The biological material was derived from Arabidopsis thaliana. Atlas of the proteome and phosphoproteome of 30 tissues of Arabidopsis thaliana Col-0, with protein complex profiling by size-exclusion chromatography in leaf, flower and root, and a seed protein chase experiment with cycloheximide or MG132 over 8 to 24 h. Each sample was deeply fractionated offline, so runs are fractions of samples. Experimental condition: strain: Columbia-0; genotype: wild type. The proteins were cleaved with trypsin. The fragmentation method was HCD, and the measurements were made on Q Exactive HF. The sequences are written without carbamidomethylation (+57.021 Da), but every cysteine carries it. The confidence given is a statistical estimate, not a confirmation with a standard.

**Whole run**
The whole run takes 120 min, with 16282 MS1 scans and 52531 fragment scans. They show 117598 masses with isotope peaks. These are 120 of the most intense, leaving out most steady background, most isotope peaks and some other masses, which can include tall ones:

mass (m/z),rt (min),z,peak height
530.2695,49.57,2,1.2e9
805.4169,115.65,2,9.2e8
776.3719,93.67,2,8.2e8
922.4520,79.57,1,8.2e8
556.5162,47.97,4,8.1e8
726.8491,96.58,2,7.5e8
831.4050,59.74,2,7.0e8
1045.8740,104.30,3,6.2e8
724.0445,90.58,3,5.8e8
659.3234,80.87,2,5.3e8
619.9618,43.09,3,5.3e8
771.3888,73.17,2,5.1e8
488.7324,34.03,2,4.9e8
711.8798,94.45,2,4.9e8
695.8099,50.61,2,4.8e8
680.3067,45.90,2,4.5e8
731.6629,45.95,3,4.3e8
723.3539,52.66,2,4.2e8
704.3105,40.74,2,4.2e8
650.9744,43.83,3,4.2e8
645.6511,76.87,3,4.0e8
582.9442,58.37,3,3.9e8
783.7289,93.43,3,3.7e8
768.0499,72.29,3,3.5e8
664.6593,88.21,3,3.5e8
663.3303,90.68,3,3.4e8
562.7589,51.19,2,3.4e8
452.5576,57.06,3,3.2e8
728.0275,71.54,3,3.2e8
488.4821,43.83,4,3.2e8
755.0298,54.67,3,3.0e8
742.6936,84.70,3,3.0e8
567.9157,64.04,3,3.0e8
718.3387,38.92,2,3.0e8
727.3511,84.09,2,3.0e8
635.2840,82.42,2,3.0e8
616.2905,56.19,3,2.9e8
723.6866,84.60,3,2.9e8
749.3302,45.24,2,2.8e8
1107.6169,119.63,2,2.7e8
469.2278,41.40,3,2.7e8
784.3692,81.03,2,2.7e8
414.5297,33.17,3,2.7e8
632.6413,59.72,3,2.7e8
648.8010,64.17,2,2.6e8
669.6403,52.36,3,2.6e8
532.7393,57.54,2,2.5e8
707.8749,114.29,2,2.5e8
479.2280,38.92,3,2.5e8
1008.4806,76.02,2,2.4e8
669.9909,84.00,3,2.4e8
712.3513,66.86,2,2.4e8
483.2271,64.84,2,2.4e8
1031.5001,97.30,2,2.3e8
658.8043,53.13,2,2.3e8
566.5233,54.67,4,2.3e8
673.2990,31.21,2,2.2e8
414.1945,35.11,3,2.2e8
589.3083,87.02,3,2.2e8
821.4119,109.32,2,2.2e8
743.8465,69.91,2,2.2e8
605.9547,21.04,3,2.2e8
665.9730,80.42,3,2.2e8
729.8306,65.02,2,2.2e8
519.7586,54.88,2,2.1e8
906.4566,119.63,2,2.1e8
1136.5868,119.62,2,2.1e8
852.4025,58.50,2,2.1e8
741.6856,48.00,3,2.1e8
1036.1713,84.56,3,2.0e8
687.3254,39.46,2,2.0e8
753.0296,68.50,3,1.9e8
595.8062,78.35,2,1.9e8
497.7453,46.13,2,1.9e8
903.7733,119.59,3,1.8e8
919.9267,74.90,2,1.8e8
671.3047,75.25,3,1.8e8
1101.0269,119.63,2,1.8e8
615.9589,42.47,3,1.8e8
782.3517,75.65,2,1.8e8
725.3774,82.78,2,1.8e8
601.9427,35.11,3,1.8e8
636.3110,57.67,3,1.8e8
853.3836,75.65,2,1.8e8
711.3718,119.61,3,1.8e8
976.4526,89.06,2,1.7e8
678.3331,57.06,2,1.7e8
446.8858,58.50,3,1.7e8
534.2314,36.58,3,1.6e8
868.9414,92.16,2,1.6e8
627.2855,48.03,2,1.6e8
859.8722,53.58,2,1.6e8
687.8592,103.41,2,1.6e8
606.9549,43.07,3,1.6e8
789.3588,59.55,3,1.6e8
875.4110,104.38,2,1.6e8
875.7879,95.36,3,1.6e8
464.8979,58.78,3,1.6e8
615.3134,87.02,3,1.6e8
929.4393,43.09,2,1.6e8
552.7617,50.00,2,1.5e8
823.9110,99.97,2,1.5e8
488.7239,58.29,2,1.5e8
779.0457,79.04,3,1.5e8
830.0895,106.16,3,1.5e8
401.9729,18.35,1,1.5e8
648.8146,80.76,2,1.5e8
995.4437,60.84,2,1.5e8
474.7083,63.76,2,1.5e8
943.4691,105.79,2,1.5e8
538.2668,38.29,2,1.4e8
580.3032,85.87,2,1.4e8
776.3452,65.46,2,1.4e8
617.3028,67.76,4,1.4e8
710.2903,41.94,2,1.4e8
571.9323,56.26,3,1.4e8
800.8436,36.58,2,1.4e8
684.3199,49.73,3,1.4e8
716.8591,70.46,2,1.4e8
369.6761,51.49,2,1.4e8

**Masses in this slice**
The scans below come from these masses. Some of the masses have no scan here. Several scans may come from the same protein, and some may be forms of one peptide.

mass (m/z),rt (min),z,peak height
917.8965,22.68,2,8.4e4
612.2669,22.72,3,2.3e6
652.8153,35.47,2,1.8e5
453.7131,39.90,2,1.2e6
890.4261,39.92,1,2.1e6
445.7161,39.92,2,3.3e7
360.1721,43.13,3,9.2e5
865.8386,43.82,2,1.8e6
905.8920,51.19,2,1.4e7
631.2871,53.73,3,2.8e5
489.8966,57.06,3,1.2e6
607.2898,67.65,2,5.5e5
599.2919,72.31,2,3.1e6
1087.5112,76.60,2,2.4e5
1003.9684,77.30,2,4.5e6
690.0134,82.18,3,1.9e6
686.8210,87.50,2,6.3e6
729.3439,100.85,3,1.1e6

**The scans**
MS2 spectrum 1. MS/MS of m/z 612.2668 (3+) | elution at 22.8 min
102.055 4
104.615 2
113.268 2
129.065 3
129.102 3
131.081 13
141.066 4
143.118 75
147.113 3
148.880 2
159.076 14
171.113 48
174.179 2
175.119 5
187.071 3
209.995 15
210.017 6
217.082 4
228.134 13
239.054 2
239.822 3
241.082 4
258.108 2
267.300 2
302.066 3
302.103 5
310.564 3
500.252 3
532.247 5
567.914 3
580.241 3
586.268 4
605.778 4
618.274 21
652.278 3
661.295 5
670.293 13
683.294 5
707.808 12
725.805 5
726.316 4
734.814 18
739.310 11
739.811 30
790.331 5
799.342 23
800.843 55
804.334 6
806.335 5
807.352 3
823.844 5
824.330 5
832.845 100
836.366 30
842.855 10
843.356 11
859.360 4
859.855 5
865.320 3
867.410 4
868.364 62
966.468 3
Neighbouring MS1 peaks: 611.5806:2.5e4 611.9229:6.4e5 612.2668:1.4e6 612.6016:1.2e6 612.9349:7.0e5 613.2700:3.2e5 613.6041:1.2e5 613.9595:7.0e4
Matched peaks:
- y14^2, 832.845
- a2, 143.118
- y15^2, 868.364
- y14-CH4SO^2, 800.843
- b2, 171.113
- y15-CH4SO^2, 836.366
- y12^2, 739.811
- y10^2, 618.274
- GE-CO internal, 159.076
- b3, 228.134
- y13^2, 804.334
- y8^2, 532.247
- y1, 175.119
- y14-H2O^2, 823.844
- y15-NH3^2, 859.855
- y14-NH3^2, 824.330
- y6, 806.335
- y10-CH4SO^2, 586.268
- y15-H2O^2, 859.360
- E immonium, 102.055
- GE internal, 187.071
- y4, 580.241
- AG internal, 129.065
- AGE internal, 258.108
Likeliest peptide: VAGENEGDRTPEEM[+15.9949]ER
P(correct): 99%
Close rivals: -

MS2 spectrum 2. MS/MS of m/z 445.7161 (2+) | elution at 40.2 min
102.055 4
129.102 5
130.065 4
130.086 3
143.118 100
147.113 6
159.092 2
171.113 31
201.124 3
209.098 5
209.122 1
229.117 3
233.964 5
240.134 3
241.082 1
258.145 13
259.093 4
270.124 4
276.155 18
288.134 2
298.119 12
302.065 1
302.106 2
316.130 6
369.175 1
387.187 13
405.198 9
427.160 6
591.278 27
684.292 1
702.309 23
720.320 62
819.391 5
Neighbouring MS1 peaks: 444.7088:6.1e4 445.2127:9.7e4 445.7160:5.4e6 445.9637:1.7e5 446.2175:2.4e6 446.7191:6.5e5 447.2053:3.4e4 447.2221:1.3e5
Matched peaks:
- a2, 143.118
- y5, 720.320
- b2, 171.113
- y4, 591.278
- y5-H2O, 702.309
- y2, 276.155
- y2-H2O, 258.145
- y3-H2O, 387.187
- EW-H2O internal, 298.119
- y3, 405.198
- y1, 147.113
- EW internal, 316.130
- y1-H2O, 129.102
- y6, 819.391
- E immonium, 102.055
- EE internal, 259.093
- VE internal, 229.117
- y1-NH3, 130.086
- VE-CO internal, 201.124
- W immonium, 159.092
- EW-CO internal, 288.134
- EE-H2O internal, 241.082
Likeliest peptide: AVEWEEK
P(correct): 99%
Close rivals: -

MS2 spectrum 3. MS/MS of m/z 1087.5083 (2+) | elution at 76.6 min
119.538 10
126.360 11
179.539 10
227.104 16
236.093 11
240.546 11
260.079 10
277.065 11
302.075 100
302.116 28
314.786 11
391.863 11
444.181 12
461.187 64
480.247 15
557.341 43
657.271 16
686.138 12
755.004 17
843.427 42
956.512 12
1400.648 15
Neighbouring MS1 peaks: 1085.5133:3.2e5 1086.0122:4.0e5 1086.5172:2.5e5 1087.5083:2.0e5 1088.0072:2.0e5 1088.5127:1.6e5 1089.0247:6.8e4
Matched peaks:
- y5, 557.341
- y8, 843.427
- b7-H2O, 657.271
- y13, 1400.648
- y9, 956.512
Likeliest peptide: SAMANAEVDDDVLGNDPTALR
P(correct): 60%
Close rivals: -

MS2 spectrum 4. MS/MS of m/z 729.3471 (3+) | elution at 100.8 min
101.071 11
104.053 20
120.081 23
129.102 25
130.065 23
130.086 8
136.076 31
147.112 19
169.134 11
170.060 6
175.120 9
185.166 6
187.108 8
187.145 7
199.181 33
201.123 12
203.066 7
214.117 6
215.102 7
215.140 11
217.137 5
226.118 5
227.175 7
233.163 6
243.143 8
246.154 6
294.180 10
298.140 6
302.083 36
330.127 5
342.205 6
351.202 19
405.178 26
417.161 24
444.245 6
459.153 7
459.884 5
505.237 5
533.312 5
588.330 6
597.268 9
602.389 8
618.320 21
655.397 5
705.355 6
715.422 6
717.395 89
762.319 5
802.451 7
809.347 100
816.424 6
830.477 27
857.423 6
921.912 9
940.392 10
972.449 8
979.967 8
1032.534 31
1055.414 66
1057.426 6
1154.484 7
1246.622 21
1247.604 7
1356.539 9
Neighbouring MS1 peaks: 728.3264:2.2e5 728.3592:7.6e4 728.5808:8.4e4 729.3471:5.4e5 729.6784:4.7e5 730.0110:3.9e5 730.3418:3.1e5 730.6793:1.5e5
Matched peaks:
- y7, 809.347
- b6, 717.395
- y9, 1055.414
- b9, 1032.534
- b7, 830.477
- y7^2, 405.178
- y1-H2O, 129.102
- SDVD internal, 417.161
- F immonium, 120.081
- b11, 1246.622
- b5, 618.320
- M immonium, 104.053
- y3, 351.202
- y1, 147.112
- IS internal, 201.123
- y2, 294.180
- y8, 940.392
- y5, 597.268
- y12, 1356.539
- b2, 243.143
- y1-NH3, 130.086
- DV-CO internal, 187.108
- DV internal, 215.102
- y10, 1154.484
- SD internal, 203.066
- DMPD internal, 459.153
- DVD internal, 330.127
- b4, 505.237
- b2-NH3, 226.118
Likeliest peptide: NKFDLVISDVDMPDMDGFK
P(correct): 90%
Close rivals: -

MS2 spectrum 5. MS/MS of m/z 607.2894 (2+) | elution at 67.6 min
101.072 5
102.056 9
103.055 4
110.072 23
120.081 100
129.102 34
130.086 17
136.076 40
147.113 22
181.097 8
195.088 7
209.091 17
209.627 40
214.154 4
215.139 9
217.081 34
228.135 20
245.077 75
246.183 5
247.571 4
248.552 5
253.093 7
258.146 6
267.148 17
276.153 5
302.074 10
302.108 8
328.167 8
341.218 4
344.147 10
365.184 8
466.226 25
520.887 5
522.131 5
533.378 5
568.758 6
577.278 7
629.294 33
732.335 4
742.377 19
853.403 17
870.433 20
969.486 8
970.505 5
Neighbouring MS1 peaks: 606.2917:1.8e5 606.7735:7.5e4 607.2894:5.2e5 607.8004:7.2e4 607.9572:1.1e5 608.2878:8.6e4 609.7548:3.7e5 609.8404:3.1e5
Matched peaks:
- b2, 245.077
- Y immonium, 136.076
- a2, 217.081
- y1-H2O, 129.102
- y4, 629.294
- y3, 466.226
- y1, 147.113
- y6, 870.433
- VQ internal, 228.135
- y5, 742.377
- y1-NH3, 130.086
- y6-NH3, 853.403
- b3, 344.147
- E immonium, 102.056
- y2, 365.184
- y7, 969.486
- Q immonium, 101.072
- VQI internal, 341.218
Likeliest peptide: DEVQIYTW[+31.9898]K
P(correct): 90%
Close rivals: -

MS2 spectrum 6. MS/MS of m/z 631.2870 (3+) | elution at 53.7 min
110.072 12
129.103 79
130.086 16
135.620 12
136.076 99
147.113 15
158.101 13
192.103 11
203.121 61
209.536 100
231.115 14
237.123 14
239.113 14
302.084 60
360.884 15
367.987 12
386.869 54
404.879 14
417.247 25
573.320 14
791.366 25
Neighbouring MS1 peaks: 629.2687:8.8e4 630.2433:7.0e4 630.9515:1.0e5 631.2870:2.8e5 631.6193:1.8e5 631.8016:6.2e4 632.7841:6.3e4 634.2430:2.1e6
Matched peaks: no assignments
Likeliest peptide: none found

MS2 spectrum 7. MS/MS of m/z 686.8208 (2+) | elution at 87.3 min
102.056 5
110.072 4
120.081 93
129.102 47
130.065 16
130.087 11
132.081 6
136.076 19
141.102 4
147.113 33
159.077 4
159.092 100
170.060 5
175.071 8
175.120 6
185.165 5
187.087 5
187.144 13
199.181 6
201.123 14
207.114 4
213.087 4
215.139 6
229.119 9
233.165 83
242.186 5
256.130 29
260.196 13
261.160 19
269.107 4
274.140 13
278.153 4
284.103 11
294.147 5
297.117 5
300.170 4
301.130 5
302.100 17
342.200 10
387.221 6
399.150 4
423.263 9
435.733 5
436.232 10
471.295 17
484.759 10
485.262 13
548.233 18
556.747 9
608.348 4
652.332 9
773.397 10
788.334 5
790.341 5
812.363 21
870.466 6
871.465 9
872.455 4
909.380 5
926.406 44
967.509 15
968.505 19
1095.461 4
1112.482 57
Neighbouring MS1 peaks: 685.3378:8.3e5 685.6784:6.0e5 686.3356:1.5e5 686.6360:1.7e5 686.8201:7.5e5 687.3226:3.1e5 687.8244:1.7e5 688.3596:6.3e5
Matched peaks:
- W immonium, 159.092
- F immonium, 120.081
- a2, 233.165
- y8, 1112.482
- y1-H2O, 129.102
- y7, 926.406
- y1, 147.113
- y6, 812.363
- Y immonium, 136.076
- b2, 261.160
- y8-NH3^2, 548.233
- y2, 260.196
- y1-NH3, 130.087
- y5, 652.332
- y3, 423.263
- y8^2, 556.747
- y7-NH3, 909.380
- WN internal, 301.130
- y2-H2O, 242.186
- y8-NH3, 1095.461
- LW internal, 300.170
Likeliest peptide: FLWNCNDYLK
P(correct): 99%
Close rivals: -

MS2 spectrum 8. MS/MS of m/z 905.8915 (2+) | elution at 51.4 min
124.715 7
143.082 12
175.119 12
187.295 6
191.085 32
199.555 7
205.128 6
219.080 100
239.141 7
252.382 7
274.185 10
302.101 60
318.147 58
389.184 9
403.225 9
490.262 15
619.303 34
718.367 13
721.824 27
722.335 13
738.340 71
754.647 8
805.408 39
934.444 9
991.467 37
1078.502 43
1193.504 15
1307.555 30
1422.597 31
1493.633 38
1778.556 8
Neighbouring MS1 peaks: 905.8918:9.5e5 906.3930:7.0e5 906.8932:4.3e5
Matched peaks:
- b2, 219.080
- b3, 318.147
- y10, 1078.502
- y7, 805.408
- y14, 1493.633
- y9, 991.467
- y5, 619.303
- a2, 191.085
- y13, 1422.597
- y12, 1307.555
- y4, 490.262
- y6, 718.367
- y1, 175.119
- y2, 274.185
- y3, 403.225
- y8, 934.444
- b4, 389.184
Likeliest peptide: SMVADNDSGESVESEVR
P(correct): 99%
Close rivals: -

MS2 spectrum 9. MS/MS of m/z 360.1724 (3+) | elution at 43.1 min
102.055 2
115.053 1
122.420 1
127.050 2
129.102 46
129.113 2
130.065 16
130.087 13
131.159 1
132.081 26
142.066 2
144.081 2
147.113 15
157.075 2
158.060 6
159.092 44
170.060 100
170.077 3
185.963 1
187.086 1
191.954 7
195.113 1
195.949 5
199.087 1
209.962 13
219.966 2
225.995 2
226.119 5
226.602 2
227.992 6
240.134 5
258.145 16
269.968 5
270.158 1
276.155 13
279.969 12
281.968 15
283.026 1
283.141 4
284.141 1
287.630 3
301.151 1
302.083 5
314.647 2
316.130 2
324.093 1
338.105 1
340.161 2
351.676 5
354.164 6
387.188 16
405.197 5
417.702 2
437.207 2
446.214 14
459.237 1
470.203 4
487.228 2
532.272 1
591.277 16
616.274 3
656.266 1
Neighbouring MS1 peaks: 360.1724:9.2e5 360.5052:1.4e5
Matched peaks:
- y1-H2O, 129.102
- W immonium, 159.092
- y4, 591.277
- y2-H2O, 258.145
- y3-H2O, 387.188
- y1, 147.113
- y7^2, 446.214
- y1-NH3, 130.087
- y2, 276.155
- precursor-NH3^3, 354.164
- y3, 405.197
- y5-NH3^2, 351.676
- b4-NH3, 470.203
- y4-NH3^2, 287.630
- y6^2, 417.702
- E immonium, 102.055
- b4, 487.228
- y7-H2O^2, 437.207
- a4, 459.237
- GDK internal, 301.151
Likeliest peptide: WGDKWEEK picked at isotope +1
P(correct): 99%
Close rivals: -

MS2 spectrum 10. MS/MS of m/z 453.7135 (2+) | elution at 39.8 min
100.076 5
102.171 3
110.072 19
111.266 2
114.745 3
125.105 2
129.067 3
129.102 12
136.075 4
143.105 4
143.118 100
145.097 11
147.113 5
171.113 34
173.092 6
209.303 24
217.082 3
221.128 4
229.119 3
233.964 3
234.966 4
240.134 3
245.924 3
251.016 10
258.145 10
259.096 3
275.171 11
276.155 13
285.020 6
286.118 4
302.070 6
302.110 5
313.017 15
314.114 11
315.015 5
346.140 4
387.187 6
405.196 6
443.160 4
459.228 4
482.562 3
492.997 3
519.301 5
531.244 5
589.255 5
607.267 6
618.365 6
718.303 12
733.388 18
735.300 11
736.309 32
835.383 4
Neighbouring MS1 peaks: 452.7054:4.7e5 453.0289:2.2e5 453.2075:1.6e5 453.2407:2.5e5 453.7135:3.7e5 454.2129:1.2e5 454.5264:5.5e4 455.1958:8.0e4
Relative to scan 2, the neutral mass is about 15.99 Da heavier. Recurring here: that scan's b2, y1, y2 and y3. Shifted by that mass: that scan's y4 to 607.267, y5 to 736.309, y6 to 835.383.
Matched peaks:
- a2, 143.118
- b2, 171.113
- y5, 736.309
- y2, 276.155
- y5-H2O, 718.303
- y1-H2O, 129.102
- y2-H2O, 258.145
- y3-H2O, 387.187
- y3, 405.196
- y4, 607.267
- y1, 147.113
- y4-H2O, 589.255
- y6, 835.383
- VE internal, 229.119
Likeliest peptide: AVEW[+15.9949]EEK
P(correct): 90%
Close rivals: -

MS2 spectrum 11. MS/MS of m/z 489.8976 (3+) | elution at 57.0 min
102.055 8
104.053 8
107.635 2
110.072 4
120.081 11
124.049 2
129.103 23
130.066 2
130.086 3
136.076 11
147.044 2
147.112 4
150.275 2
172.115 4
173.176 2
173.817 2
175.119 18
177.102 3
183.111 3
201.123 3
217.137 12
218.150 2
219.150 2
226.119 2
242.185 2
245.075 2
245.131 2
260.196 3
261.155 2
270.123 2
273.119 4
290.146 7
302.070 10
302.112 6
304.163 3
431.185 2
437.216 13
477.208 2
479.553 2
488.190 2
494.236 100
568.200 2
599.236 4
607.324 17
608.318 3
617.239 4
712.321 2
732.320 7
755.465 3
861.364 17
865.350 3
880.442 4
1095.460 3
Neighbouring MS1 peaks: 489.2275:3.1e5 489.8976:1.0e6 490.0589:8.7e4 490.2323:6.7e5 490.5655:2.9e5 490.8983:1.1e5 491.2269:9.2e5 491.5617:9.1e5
Matched peaks:
- y4, 494.236
- y1, 175.119
- y5, 607.324
- b7, 861.364
- y3, 437.216
- a2, 217.137
- F immonium, 120.081
- E immonium, 102.055
- M immonium, 104.053
- b6, 732.320
- y2, 290.146
- y2-NH3, 273.119
- y9, 1095.460
- y5^2, 304.163
- DE internal, 245.075
- y4-NH3, 477.208
- b7^2, 431.185
- b2, 245.131
- LK internal, 242.185
Likeliest peptide: MLKDEDEIGFDR
P(correct): 99%
Close rivals: -

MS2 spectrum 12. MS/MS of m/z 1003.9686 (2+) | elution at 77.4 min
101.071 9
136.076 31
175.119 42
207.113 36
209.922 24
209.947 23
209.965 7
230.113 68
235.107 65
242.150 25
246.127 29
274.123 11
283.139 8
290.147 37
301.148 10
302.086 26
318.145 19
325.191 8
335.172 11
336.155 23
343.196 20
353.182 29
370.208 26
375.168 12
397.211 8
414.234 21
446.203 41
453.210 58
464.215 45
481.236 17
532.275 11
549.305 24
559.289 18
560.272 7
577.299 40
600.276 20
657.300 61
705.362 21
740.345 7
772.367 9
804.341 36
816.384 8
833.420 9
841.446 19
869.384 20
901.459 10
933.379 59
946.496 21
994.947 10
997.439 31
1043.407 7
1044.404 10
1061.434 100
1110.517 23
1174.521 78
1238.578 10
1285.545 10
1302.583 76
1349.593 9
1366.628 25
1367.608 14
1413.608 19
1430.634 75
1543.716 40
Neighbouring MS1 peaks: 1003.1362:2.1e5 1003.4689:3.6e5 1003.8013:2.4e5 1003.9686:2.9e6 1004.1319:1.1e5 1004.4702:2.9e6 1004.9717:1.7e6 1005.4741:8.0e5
Matched peaks:
- y8, 1061.434
- y9, 1174.521
- y10, 1302.583
- y11, 1430.634
- TQ internal, 230.113
- b2, 235.107
- y5, 657.300
- y7, 933.379
- y3, 453.210
- b4, 464.215
- y1, 175.119
- b4-H2O, 446.203
- y12, 1543.716
- b5, 577.299
- y2, 290.147
- a2, 207.113
- y6, 804.341
- Y immonium, 136.076
- y8-CH4SO, 997.439
- QLQ internal, 370.208
- QL internal, 242.150
- a5, 549.305
- b3, 336.155
- y9-CH4SO, 1110.517
- b6, 705.362
- ATQL internal, 414.234
- b8, 946.496
- y7-CH4SO, 869.384
- TQL internal, 343.196
- y4, 600.276
- b3-H2O, 318.145
- y11-NH3, 1413.608
- b5-H2O, 559.289
- y8-NH3, 1044.404
- y10-CH4SO, 1238.578
- ATQ internal, 301.148
- y10-NH3, 1285.545
- precursor-H2O^2, 994.947
- Q immonium, 101.071
- b7, 833.420
- y12^2, 772.367
- ATQ-H2O internal, 283.139
- b7-NH3, 816.384
- b5-NH3, 560.272
Likeliest peptide: YATQLQQLQEM[+15.9949]GFYDR
P(correct): 99%
Close rivals: -

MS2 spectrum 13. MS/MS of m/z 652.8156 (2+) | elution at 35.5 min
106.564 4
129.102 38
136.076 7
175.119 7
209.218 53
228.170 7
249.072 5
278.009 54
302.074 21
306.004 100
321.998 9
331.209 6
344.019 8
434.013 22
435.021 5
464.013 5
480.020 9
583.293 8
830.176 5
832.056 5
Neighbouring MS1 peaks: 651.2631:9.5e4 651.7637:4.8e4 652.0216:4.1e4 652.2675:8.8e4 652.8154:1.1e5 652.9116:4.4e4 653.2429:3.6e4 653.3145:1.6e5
Matched peaks: no assignments
Likeliest peptide: unidentified

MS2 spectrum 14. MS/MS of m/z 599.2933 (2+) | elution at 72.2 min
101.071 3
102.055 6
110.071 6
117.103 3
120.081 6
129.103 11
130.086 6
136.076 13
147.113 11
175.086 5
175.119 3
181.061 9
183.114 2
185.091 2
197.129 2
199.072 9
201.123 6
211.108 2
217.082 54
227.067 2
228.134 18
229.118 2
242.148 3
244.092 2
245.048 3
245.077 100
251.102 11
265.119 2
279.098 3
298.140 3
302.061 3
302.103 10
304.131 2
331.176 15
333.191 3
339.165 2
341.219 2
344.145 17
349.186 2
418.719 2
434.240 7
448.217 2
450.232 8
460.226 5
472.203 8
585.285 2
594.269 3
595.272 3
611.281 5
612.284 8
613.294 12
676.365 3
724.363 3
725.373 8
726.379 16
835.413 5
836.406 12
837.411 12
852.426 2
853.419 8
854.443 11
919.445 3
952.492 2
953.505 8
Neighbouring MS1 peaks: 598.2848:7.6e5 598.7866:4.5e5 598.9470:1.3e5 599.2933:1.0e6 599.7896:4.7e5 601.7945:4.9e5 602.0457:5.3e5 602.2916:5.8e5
Compared with scan 5, this peptide measures about 15.99 Da lighter. The peaks in common include scan 5's b2, b3 and y1. Shifted by that mass: scan 5's y2 to 349.186, y3 to 450.232, y4 to 613.294, y5 to 726.379, y6 to 854.443.
Matched peaks:
- b2, 245.077
- a2, 217.082
- VQ internal, 228.134
- b3, 344.145
- y5, 726.379
- y2-H2O, 331.176
- Y immonium, 136.076
- y4, 613.294
- y6-NH3, 837.411
- y6, 854.443
- y1-H2O, 129.103
- y1, 147.113
- b4, 472.203
- y3, 450.232
- y7, 953.505
- E immonium, 102.055
- y1-NH3, 130.086
- EV-CO internal, 201.123
- Q immonium, 101.071
- QI internal, 242.148
- y2, 349.186
- EV-H2O internal, 211.108
- TW[+15.9949] internal, 304.131
- EV internal, 229.118
- b5, 585.285
- YT internal, 265.119
- VQI internal, 341.219
- b2-H2O, 227.067
- y6-H2O^2, 418.719
Likeliest peptide: DEVQIYTW[+15.9949]K
P(correct): 75%
Close rivals: -

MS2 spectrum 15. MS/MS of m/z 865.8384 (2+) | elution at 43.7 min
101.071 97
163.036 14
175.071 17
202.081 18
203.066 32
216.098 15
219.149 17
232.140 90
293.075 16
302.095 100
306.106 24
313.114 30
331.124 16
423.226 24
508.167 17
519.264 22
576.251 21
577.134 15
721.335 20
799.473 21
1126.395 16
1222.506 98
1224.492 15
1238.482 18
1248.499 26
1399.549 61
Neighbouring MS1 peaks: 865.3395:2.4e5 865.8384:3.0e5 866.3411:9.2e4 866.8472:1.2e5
Matched peaks:
- Q immonium, 101.071
- b3-H2O, 313.114
- b2, 202.081
- b3, 331.124
Likeliest peptide: SNEDSM[+15.9949]CQEVEMQK
P(correct): 20%
Close rivals: SNEDSMCQEVEM[+15.9949]QK (confidence 15%)
Too few site-determining ions to place the modification firmly.

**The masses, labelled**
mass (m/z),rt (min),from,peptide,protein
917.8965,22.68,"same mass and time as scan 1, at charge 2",VAGENEGDRTPEEM[+15.9949]ER,Large ribosomal subunit protein uL1c (A0A654F199)
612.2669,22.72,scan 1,VAGENEGDRTPEEM[+15.9949]ER,Large ribosomal subunit protein uL1c (A0A654F199)
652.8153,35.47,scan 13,not assigned,-
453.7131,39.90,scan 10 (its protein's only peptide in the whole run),AVEW[+15.9949]EEK,CYTC-1 (rests on one peptide)
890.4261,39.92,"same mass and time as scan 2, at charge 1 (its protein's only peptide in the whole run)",AVEWEEK,CYTC-1 (rests on one peptide)
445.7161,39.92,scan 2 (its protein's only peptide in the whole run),AVEWEEK,CYTC-1 (rests on one peptide)
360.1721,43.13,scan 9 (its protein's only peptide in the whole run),WGDKWEEK picked at isotope +1,ESV1 (rests on one peptide)
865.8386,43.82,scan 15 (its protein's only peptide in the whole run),SNEDSM[+15.9949]CQEVEMQK (only a guess),"ERF091, if the peptide is right (rests on one peptide)"
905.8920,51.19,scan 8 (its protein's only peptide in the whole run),SMVADNDSGESVESEVR,P4H7 (rests on one peptide)
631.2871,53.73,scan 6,not assigned,-
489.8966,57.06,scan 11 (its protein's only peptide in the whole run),MLKDEDEIGFDR,SDN5 (rests on one peptide)
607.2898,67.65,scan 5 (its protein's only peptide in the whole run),DEVQIYTW[+31.9898]K,At2g45640 (rests on one peptide)
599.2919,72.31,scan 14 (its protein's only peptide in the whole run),DEVQIYTW[+15.9949]K (uncertain),"At2g45640, if the peptide is right (rests on one peptide)"
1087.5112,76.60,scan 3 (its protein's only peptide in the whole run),SAMANAEVDDDVLGNDPTALR (uncertain),"THA2, if the peptide is right (rests on one peptide)"
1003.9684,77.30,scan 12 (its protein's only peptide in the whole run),YATQLQQLQEM[+15.9949]GFYDR,DSK2B (rests on one peptide)
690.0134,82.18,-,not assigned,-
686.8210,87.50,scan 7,FLWNCNDYLK,hypothetical protein (A0A7G2DWY6)
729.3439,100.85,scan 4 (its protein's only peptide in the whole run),NKFDLVISDVDMPDMDGFK,ARR12 (or a close relative) (rests on one peptide)